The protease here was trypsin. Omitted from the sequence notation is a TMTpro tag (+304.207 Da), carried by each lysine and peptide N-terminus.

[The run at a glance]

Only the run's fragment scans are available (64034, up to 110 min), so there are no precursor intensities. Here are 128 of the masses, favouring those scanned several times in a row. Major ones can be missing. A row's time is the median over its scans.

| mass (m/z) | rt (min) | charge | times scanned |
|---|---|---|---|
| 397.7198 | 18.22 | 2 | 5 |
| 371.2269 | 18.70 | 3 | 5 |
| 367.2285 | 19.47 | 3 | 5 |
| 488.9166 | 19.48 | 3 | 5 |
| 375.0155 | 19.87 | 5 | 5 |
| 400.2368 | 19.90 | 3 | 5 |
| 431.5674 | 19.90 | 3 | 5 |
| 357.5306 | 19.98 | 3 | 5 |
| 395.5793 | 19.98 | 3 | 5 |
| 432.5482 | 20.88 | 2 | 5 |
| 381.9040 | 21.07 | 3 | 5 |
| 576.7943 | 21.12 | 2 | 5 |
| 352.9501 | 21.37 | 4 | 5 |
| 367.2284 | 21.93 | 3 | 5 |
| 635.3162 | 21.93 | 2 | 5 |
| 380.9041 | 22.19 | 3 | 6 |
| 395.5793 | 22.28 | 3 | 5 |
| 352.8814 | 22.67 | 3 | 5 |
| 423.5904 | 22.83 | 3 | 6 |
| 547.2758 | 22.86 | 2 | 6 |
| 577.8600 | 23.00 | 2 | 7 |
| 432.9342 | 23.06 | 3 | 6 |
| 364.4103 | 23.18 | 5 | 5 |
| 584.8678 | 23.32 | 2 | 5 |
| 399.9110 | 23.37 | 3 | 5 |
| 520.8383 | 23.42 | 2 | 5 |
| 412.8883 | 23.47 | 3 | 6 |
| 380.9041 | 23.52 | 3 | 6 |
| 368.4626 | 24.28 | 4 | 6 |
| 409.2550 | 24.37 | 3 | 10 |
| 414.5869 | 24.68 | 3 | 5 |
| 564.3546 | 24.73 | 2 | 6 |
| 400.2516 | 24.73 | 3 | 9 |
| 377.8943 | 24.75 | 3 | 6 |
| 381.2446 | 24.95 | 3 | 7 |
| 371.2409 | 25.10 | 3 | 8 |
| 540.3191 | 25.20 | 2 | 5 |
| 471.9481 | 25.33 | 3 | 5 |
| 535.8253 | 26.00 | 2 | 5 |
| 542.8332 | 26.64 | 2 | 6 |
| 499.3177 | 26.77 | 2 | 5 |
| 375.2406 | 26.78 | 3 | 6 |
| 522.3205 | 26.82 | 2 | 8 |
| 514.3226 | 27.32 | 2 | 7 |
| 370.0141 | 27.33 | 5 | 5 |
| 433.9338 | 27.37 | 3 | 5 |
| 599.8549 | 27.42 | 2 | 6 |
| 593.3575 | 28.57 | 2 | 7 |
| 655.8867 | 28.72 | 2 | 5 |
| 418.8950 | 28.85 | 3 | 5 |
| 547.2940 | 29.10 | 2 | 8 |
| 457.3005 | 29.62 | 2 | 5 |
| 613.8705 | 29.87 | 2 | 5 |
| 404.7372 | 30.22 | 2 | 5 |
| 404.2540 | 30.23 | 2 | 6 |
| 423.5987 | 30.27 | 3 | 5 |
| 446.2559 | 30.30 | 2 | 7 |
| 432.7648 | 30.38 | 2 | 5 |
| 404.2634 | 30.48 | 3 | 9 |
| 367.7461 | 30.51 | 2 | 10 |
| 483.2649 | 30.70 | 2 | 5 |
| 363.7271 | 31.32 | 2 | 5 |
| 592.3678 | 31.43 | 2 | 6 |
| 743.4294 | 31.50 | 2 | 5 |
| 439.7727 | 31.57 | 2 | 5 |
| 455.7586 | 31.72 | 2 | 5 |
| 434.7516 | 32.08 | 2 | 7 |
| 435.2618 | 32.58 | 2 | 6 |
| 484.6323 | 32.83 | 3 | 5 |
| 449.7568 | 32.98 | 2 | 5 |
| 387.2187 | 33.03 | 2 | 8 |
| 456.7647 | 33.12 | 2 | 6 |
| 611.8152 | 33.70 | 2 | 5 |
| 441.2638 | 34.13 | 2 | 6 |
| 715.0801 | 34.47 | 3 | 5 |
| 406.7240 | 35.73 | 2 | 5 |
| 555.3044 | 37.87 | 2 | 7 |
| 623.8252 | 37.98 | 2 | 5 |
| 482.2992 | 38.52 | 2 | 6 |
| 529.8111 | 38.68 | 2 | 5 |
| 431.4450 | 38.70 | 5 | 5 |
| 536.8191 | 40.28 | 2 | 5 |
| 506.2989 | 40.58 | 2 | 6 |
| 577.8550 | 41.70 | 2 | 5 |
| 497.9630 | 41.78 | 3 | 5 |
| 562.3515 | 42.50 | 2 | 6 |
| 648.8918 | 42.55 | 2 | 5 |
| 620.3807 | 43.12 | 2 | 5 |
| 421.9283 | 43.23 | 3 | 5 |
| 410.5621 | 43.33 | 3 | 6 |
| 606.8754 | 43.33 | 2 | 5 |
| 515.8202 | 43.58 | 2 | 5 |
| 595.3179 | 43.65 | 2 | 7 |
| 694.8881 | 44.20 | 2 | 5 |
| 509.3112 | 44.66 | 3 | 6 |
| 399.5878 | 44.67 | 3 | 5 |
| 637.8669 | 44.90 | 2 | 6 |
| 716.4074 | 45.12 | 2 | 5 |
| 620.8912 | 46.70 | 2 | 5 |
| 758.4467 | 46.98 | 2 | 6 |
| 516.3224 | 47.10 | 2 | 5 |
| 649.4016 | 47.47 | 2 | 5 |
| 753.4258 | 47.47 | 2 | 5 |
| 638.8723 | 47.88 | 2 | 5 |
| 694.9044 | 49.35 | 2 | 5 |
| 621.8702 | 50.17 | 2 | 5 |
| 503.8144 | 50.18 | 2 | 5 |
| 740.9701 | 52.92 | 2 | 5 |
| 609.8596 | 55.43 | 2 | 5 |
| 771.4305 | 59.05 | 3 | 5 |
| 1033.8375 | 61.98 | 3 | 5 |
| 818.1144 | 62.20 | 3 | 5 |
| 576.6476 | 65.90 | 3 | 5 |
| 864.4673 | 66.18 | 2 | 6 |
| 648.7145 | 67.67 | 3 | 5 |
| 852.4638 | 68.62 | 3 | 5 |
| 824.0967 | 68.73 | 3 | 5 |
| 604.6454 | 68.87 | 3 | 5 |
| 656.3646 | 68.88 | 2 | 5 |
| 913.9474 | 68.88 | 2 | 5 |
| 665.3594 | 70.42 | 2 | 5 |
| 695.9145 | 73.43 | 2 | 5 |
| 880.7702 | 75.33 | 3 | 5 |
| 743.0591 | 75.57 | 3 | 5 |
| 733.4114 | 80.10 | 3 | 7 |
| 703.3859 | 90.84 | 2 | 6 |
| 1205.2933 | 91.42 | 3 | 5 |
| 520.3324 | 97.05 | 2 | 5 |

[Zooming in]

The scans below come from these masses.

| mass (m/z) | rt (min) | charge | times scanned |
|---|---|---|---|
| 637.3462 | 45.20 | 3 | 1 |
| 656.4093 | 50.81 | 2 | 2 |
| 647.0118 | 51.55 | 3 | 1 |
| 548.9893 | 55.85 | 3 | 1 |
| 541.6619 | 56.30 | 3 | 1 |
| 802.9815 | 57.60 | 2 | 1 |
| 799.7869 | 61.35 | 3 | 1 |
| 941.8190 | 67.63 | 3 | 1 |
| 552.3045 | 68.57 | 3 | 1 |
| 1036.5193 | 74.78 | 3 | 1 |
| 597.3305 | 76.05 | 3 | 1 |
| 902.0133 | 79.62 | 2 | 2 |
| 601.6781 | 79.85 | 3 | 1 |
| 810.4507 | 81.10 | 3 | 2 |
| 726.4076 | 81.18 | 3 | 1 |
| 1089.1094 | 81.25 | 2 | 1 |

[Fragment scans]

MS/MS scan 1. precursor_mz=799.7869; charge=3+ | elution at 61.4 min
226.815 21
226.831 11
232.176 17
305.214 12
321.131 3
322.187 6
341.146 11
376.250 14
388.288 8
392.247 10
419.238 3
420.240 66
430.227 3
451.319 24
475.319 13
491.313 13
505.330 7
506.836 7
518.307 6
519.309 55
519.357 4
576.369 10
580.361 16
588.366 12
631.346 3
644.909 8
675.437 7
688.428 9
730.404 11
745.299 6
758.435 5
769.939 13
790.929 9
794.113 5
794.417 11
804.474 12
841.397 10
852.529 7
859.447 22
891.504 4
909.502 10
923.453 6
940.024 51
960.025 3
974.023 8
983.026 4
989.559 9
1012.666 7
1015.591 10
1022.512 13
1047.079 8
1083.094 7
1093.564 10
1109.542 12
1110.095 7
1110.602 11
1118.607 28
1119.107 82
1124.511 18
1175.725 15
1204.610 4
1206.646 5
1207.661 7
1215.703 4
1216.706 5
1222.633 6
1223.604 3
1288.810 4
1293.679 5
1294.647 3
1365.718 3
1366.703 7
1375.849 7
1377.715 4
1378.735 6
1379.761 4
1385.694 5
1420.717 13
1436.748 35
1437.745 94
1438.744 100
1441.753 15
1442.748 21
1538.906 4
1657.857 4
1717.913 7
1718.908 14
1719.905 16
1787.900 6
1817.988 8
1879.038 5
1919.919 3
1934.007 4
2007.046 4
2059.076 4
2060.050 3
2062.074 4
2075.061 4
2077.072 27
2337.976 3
Best candidate: DVPNEYSIYKEK
Confidence: almost certain, 99%
Peak identities: 305.214 whole tag, 341.146 internal PNE, 392.247 a1, 420.240 b1, 451.319 y1, 491.313 a2, 506.836 y3++, 519.309 b2, 580.361 y2, 588.366 y4++, 644.909 y5++, 688.428 y6++, 730.404 b4, 794.113 precursor-NH3+++, 859.447 b5, 891.504 y9++, 909.502 b10++, 940.024 y10++, 974.023 b11++, 989.559 y11++, 1012.666 y3, 1022.512 b6, 1109.542 b7, 1175.725 y4, 1204.610 b8-H2O, 1222.633 b8, 1288.810 y5, 1375.849 y6, 1385.694 b9, 1538.906 y7, 1817.988 b10, 1879.038 y10

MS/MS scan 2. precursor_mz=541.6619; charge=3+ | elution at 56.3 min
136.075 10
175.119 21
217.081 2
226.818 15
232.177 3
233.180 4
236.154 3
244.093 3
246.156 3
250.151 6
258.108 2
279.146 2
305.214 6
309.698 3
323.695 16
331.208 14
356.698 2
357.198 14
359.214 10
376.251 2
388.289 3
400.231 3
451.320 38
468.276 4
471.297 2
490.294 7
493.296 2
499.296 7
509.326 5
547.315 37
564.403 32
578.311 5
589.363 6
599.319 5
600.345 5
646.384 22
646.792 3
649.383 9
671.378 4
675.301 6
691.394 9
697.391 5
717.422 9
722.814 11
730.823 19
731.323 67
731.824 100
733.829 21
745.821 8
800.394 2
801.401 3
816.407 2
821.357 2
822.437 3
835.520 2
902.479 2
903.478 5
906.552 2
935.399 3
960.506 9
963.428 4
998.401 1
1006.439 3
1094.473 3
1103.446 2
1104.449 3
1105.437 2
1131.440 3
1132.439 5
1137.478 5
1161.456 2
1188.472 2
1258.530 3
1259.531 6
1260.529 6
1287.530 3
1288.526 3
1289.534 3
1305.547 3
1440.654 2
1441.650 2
Best candidate: AGNVAADGVIK
Confidence: almost certain, 99%
Peak identities: 244.093 internal ADG, 258.108 internal AAD, 305.214 whole tag, 376.251 b1, 451.320 y1, 547.315 b3, 564.403 y2, 646.384 b4, 717.422 b5, 835.520 y5, 903.478 b7, 906.552 y6, 960.506 b8

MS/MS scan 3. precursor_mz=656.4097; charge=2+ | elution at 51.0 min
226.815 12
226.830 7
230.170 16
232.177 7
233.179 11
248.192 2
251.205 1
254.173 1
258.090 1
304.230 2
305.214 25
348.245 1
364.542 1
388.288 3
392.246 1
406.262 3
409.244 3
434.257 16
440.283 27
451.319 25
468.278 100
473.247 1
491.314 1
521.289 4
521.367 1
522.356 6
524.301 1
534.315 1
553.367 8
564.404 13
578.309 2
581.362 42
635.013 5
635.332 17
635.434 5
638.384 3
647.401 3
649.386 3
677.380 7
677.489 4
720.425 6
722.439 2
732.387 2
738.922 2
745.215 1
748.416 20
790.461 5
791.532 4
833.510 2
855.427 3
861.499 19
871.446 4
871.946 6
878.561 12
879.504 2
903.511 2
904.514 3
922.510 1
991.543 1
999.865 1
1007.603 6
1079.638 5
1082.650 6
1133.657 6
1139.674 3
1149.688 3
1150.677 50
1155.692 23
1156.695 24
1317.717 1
Best candidate: Q(+0.98)SGVLAK
Confidence: almost certain, 99%
Peak identities: 305.214 whole tag, 406.262 a1, 434.257 b1, 451.319 y1, 521.289 b2, 522.356 y2, 578.309 b3, 635.434 y3, 647.401 precursor-H2O++, 649.386 a4, 677.380 b4, 790.461 b5, 791.532 y5, 833.510 a6, 861.499 b6, 878.561 y6

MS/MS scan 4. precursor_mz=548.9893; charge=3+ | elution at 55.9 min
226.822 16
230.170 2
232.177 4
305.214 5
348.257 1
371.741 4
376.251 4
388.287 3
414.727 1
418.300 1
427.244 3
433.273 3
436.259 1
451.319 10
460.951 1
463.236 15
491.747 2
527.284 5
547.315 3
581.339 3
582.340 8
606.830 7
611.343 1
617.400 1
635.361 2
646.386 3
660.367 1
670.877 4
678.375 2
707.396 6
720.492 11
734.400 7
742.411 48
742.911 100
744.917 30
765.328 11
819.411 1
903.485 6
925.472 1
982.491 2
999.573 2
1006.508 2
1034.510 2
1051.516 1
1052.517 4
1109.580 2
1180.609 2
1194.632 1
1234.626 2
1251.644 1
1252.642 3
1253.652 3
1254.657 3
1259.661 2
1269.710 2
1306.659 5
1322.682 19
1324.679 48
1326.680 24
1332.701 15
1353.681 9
Best candidate: AGNVAADGVIK with a sodium ion in place of a proton (+21.982 Da) (unlocalised)
Confidence: about even, 40%
Could also be: something else (about even, 60%)
Peak identities: 305.214 whole tag, 348.257 a1, 376.251 b1, 433.273 b2, 451.319 y1, 547.315 b3, 635.361 y10++, 646.386 b4, 720.492 y4, 925.472 b7, 982.491 b8, 999.573 y7, 1194.632 b10, 1269.710 y10

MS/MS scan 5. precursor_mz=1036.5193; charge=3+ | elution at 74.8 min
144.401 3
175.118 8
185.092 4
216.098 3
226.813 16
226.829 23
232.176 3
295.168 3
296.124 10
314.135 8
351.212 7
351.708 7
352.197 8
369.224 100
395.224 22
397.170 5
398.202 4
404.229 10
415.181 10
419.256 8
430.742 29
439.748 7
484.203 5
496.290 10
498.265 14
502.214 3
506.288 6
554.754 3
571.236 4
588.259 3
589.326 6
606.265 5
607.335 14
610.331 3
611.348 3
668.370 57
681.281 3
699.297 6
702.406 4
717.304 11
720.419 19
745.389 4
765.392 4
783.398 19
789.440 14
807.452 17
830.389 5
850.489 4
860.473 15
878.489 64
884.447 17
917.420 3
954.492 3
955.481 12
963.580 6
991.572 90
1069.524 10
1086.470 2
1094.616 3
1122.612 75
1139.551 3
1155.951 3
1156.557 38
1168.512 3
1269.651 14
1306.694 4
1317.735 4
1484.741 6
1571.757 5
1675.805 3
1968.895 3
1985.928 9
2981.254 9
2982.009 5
Best candidate: NSTLSALMPSETSSQISNATN(+0.98)GIEPPR
Confidence: almost certain, 99%
Peak identities: 175.118 y1, 185.092 internal PS, 216.098 internal SQ, 296.124 internal PSE-H2O, 314.135 internal PSE, 351.212 y3-H2O, 352.197 y3-NH3, 369.224 y3, 415.181 internal PSET, 419.256 b1, 498.265 y4, 502.214 internal PSETS, 506.288 b2, 589.326 b3-H2O, 607.335 b3, 611.348 y5, 668.370 y6, 702.406 b4-H2O, 720.419 b4, 765.392 y7-H2O, 783.398 y7, 789.440 b5-H2O, 807.452 b5, 850.489 a6, 860.473 b6-H2O, 878.489 b6, 884.447 y8, 955.481 y9, 963.580 a7, 991.572 b7, 1069.524 y10, 1094.616 a8, 1122.612 b8, 1156.557 y11, 1306.694 b10, 1484.741 y14, 1571.757 y15, 1968.895 y19-NH3, 1985.928 y19

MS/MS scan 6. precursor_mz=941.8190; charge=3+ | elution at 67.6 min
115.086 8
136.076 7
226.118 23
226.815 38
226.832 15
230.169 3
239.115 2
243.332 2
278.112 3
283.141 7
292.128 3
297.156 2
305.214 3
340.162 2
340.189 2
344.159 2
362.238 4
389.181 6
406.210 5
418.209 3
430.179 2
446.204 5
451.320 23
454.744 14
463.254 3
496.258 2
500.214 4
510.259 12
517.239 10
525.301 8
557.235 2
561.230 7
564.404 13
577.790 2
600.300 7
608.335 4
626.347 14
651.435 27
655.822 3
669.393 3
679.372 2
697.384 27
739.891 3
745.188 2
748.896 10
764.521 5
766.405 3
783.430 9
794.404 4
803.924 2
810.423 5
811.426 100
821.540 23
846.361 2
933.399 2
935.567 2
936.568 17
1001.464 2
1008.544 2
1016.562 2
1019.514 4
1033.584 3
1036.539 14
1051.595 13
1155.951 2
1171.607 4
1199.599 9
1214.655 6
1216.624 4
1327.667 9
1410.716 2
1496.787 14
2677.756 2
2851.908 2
Best candidate: GYTANPQYQPANYDN(+0.98)GLSLK
Confidence: almost certain, 99%
Peak identities: 136.076 immonium Y, 226.118 internal PQ, 278.112 internal NY, 283.141 internal ANP, 292.128 internal QY, 297.156 internal QPA, 305.214 whole tag, 340.162 internal NPQ, 362.238 b1, 389.181 internal PQY, 446.204 internal PANY, 451.320 y1, 517.239 internal PQYQ, 525.301 b2, 561.230 internal PANYD, 564.404 y2, 608.335 b3-H2O, 626.347 b3, 651.435 y3, 669.393 a4, 679.372 b4-H2O, 697.384 b4, 739.891 y11-H2O++, 748.896 y11++, 764.521 y4, 783.430 a5, 794.404 b5-NH3, 803.924 y12-H2O++, 811.426 b5, 821.540 y5, 936.568 y6, 1008.544 a7, 1019.514 b7-NH3, 1033.584 y7-H2O, 1036.539 b7, 1051.595 y7, 1171.607 a8, 1199.599 b8, 1214.655 y8, 1327.667 b9, 1496.787 y11

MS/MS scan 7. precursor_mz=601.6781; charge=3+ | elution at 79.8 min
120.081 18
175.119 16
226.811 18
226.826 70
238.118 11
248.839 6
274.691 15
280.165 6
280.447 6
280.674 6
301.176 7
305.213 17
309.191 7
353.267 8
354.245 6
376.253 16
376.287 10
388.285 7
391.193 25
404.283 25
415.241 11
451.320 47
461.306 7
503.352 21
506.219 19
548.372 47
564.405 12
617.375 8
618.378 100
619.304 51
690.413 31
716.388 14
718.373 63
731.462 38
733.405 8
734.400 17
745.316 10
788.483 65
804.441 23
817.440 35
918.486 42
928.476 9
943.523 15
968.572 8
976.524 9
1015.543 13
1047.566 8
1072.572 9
Best candidate: VVDLGPTVVLDSER
Confidence: almost certain, 99%
Peak identities: 175.119 y1, 305.213 whole tag, 376.287 a1, 391.193 y3, 404.283 b1, 503.352 b2, 506.219 y4, 618.378 b3, 619.304 y5, 718.373 y6, 731.462 b4, 788.483 b5, 817.440 y7, 918.486 y8, 968.572 b7-H2O, 1015.543 y9, 1072.572 y10

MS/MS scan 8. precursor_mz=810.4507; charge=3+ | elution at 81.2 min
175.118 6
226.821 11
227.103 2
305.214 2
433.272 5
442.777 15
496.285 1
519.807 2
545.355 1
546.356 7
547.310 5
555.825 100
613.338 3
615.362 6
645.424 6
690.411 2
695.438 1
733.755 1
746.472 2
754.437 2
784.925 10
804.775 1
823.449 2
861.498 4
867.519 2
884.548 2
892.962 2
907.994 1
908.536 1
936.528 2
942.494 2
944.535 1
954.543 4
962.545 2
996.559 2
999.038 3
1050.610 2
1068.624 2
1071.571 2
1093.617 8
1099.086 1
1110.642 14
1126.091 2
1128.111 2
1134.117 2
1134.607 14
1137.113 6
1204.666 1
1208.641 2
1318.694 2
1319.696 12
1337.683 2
Best candidate: QLVTDTLEDPEIRPMVLR
Confidence: almost certain, 99%
Peak identities: 175.118 y1, 227.103 internal PE, 305.214 whole tag, 433.272 b1, 442.777 y7++, 496.285 internal PEIR, 546.356 b2, 547.310 y9-NH3++, 555.825 y9++, 613.338 y10++, 615.362 y5, 645.424 b3, 746.472 b4, 754.437 y6-NH3, 784.925 y13++, 804.775 precursor-NH3+++, 861.498 b5, 867.519 y7-NH3, 884.548 y7, 892.962 y15++, 907.994 b13++, 942.494 y16++, 944.535 b6-H2O, 962.545 b6, 996.559 y8-NH3, 999.038 y17++, 1071.571 b16++, 1093.617 y9-NH3, 1110.642 y9, 1128.111 b17++, 1204.666 b8, 1208.641 y10-NH3, 1319.696 b9, 1337.683 y11-NH3

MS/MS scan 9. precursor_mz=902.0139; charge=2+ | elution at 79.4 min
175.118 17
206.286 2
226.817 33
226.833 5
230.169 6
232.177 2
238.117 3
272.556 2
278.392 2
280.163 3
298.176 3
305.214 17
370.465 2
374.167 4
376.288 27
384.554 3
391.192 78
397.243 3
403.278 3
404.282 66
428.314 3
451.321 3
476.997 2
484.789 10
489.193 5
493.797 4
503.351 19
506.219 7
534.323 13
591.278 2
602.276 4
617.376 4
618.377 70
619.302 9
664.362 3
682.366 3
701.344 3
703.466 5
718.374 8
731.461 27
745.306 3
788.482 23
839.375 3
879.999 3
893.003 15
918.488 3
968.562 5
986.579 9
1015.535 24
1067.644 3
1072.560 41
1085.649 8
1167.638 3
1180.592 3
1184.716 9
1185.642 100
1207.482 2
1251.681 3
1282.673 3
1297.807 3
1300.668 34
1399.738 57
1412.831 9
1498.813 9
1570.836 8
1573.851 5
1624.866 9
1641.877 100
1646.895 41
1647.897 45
The same neutral mass as scan 7, at another charge and at about the same time. Shared peaks include that scan's y1, y3, y4, y5, y6, y8, y9 and y10.
Best candidate: VVDLGPTVVLDSER
Confidence: almost certain, 99%
Peak identities: 175.118 y1, 280.163 internal PTV-H2O, 298.176 internal PTV, 305.214 whole tag, 374.167 y3-NH3, 376.288 a1, 391.192 y3, 397.243 internal PTVV, 404.282 b1, 489.193 y4-NH3, 503.351 b2, 506.219 y4, 602.276 y5-NH3, 618.377 b3, 619.302 y5, 701.344 y6-NH3, 703.466 a4, 718.374 y6, 731.461 b4, 788.482 b5, 893.003 precursor-H2O++, 918.488 y8, 968.562 b7-H2O, 986.579 b7, 1015.535 y9, 1067.644 b8-H2O, 1072.560 y10, 1085.649 b8, 1167.638 y11-H2O, 1184.716 b9, 1185.642 y11, 1297.807 b10, 1300.668 y12, 1399.738 y13, 1412.831 b11

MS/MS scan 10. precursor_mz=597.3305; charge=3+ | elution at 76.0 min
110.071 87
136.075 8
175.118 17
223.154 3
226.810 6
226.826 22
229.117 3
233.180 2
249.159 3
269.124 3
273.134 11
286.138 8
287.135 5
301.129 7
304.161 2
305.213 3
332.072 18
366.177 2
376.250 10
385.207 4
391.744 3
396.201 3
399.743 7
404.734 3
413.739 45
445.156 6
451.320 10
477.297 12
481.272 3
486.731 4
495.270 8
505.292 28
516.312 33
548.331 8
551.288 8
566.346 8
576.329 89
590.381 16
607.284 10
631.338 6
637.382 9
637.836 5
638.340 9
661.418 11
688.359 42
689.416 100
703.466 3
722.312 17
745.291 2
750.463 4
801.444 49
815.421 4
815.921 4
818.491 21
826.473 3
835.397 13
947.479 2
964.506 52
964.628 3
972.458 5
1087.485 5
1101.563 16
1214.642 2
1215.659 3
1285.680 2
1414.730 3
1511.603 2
Best candidate: AEAIHYIGDLVQ(+0.98)R
Confidence: almost certain, 99%
Peak identities: 110.071 immonium H, 136.075 immonium Y, 175.118 y1, 229.117 internal DL, 273.134 internal HY-CO, 286.138 internal IGD, 287.135 y2-NH3, 301.129 internal HY, 304.161 y2, 305.213 whole tag, 376.250 b1, 385.207 internal GDLV, 404.734 b5-H2O++, 413.739 b5++, 477.297 a2, 495.270 b6++, 505.292 b2, 516.312 y4, 548.331 a3, 551.288 y9++, 576.329 b3, 631.338 y5, 637.836 b9++, 661.418 a4, 688.359 y6, 689.416 b4, 801.444 y7, 826.473 b5, 947.479 y8-NH3, 964.506 y8, 1101.563 y9, 1214.642 y10, 1285.680 y11, 1414.730 y12

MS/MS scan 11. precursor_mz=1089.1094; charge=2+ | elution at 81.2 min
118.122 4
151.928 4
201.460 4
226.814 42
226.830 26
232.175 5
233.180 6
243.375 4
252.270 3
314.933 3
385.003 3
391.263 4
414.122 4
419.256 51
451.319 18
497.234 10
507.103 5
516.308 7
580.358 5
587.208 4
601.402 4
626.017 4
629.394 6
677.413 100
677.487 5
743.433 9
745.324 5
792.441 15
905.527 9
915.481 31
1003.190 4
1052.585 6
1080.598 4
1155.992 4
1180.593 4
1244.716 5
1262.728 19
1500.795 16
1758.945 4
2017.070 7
Best candidate: NPINGDPIFLDPEK
Confidence: almost certain, 99%
Peak identities: 391.263 a1, 419.256 b1, 451.319 y1, 497.234 internal PINGD, 516.308 b2, 580.358 y2, 601.402 a3, 629.394 b3, 677.413 y3, 743.433 b4, 792.441 y4, 905.527 y5, 915.481 b6, 1052.585 y6, 1080.598 precursor-NH3++, 1244.716 y8-H2O, 1262.728 y8, 1500.795 b11, 1758.945 y13

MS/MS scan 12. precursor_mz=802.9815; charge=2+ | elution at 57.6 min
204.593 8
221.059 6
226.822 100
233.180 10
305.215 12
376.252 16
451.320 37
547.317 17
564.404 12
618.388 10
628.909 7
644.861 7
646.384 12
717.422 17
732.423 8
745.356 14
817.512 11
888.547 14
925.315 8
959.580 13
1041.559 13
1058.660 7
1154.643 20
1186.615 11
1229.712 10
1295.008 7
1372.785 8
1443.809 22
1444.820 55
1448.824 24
Relative to scan 2, this peptide measures about 18.02 Da lighter. Recurring here: that scan's b1, b3, b4, b5, y1 and y2. Moved by the same mass: that scan's y5 to 817.512, y6 to 888.547.
Best candidate: AGNVAAD(-18.01)GVIK
Confidence: highly likely, 85%
Could also be: something else (less likely, 15%)
Peak identities: 305.215 whole tag, 376.252 b1, 451.320 y1, 547.317 b3, 564.404 y2, 618.388 a4, 646.384 b4, 717.422 b5, 817.512 y5, 888.547 y6, 959.580 y7, 1041.559 b9, 1058.660 y8, 1154.643 b10, 1229.712 y10

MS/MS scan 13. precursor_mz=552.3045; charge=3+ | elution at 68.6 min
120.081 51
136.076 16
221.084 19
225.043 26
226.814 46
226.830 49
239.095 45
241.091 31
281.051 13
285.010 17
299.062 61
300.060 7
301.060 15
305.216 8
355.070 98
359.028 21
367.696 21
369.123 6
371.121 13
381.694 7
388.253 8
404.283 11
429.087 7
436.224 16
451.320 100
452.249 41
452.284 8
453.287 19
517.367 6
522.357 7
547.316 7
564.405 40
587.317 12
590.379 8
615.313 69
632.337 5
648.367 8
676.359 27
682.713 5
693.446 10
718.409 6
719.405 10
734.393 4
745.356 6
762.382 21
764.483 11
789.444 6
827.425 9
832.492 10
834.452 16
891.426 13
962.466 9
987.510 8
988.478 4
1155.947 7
Best candidate: M(+15.99)YFEAELK
Confidence: almost certain, 99%
Peak identities: 120.081 immonium F, 136.076 immonium Y, 305.216 whole tag, 451.320 y1, 452.249 b1, 564.405 y2, 587.317 a2, 615.313 b2, 693.446 y3, 734.393 a3, 762.382 b3, 764.483 y4, 827.425 b4-CH4SO, 891.426 b4, 962.466 b5

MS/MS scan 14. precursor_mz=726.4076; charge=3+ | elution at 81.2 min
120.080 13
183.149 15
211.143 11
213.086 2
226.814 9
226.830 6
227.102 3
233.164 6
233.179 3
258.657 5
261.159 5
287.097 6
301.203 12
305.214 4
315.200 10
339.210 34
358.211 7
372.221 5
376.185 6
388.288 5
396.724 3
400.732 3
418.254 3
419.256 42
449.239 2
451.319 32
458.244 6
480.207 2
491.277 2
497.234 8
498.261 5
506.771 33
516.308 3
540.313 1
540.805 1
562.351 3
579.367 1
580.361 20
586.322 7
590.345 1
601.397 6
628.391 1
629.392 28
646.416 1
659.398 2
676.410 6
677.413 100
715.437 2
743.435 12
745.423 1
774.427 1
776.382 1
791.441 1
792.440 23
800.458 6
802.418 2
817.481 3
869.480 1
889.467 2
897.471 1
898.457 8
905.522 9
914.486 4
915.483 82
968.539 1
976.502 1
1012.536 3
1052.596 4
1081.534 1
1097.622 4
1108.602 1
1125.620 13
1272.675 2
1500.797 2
Same neutral mass as scan 11, at another charge and at about the same time. Recurring here: scan 11's b6, b11, y1, y2, y3, y4, y5 and y6.
Best candidate: NPINGDPIFLDPEK
Confidence: almost certain, 99%
Peak identities: 120.080 immonium F, 183.149 internal PI-CO, 211.143 internal PI, 213.086 internal DP, 227.102 internal PE, 233.164 internal IF-CO, 261.159 internal IF, 287.097 internal NGD, 305.214 whole tag, 339.210 y3++, 358.211 internal PIF, 376.185 internal FLD, 396.724 y4++, 419.256 b1, 451.319 y1, 497.234 internal PINGD, 516.308 b2, 562.351 y2-H2O, 580.361 y2, 586.322 internal PIFLD, 601.397 a3, 629.392 b3, 659.398 y3-H2O, 677.413 y3, 715.437 a4, 743.435 b4, 774.427 y4-H2O, 792.440 y4, 800.458 b5, 897.471 b6-H2O, 898.457 b6-NH3, 905.522 y5, 915.483 b6, 1012.536 b7, 1052.596 y6, 1097.622 a8, 1108.602 b8-NH3, 1125.620 b8, 1500.797 b11

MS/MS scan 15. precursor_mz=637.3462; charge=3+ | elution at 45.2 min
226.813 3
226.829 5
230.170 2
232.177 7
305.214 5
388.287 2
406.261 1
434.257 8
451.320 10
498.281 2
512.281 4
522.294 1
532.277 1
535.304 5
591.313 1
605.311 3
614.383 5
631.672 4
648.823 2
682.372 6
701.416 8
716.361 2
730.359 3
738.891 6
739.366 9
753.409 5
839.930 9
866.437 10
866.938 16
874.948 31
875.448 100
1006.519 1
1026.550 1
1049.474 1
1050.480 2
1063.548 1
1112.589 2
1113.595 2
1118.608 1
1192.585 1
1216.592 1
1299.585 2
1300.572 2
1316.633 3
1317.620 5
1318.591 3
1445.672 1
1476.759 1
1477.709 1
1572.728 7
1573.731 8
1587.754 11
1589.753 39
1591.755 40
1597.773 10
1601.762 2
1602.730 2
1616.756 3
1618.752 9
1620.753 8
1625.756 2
Best candidate: ETFANRGESYK
Confidence: almost certain, 99%
Peak identities: 305.214 whole tag, 406.261 a1, 434.257 b1, 451.320 y1, 512.281 b6++, 522.294 y6++, 532.277 b7-NH3++, 535.304 b2, 605.311 b8++, 614.383 y2, 631.672 precursor-NH3+++, 648.823 b9++, 682.372 b3, 701.416 y3, 730.359 b10++, 738.891 y10++, 753.409 b4, 1006.519 b6-NH3, 1026.550 y6-NH3, 1063.548 b7-NH3, 1192.585 b8-NH3

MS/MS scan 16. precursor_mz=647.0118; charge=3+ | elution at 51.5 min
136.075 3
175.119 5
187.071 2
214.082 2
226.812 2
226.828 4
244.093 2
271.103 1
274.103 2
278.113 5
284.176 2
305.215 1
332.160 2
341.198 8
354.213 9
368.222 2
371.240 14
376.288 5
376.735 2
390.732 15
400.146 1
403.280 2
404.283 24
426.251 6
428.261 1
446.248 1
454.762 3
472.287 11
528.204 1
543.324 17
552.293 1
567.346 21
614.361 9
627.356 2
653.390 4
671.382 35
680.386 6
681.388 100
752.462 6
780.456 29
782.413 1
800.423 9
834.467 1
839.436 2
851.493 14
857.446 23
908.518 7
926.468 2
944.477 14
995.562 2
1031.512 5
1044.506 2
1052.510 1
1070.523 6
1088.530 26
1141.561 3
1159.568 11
Best candidate: VYNVAGSSGEGAATPVR
Confidence: almost certain, 99%
Peak identities: 136.075 immonium Y, 175.119 y1, 187.071 internal GE, 244.093 internal GEG, 274.103 internal SGE, 278.113 internal YN, 305.215 whole tag, 354.213 y3-NH3, 371.240 y3, 376.288 a1, 404.283 b1, 472.287 y4, 543.324 y5, 567.346 b2, 614.361 y6, 653.390 a3, 671.382 y7, 681.388 b3, 752.462 a4, 780.456 b4, 782.413 y8-H2O, 800.423 y8, 834.467 b5-NH3, 839.436 y9-H2O, 851.493 b5, 857.446 y9, 908.518 b6, 926.468 y10-H2O, 944.477 y10, 1031.512 y11, 1070.523 y12-H2O, 1088.530 y12, 1141.561 y13-H2O, 1159.568 y13

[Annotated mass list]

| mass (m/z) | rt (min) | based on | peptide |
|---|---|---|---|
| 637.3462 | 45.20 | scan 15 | ETFANRGESYK |
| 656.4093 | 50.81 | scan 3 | Q(+0.98)SGVLAK |
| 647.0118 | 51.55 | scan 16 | VYNVAGSSGEGAATPVR |
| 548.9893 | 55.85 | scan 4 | AGNVAADGVIK + a sodium ion in place of a proton (+21.982 Da) (site open) (only a guess) |
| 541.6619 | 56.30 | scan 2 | AGNVAADGVIK |
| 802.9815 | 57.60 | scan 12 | AGNVAAD(-18.01)GVIK |
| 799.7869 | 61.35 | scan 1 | DVPNEYSIYKEK |
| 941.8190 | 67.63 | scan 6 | GYTANPQYQPANYDN(+0.98)GLSLK |
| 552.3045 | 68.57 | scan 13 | M(+15.99)YFEAELK |
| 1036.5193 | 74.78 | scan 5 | NSTLSALMPSETSSQISNATN(+0.98)GIEPPR |
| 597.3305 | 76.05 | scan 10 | AEAIHYIGDLVQ(+0.98)R |
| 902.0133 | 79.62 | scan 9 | VVDLGPTVVLDSER |
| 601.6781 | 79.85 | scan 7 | VVDLGPTVVLDSER |
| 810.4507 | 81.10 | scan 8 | QLVTDTLEDPEIRPMVLR |
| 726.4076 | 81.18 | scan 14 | NPINGDPIFLDPEK |
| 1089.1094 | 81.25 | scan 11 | NPINGDPIFLDPEK |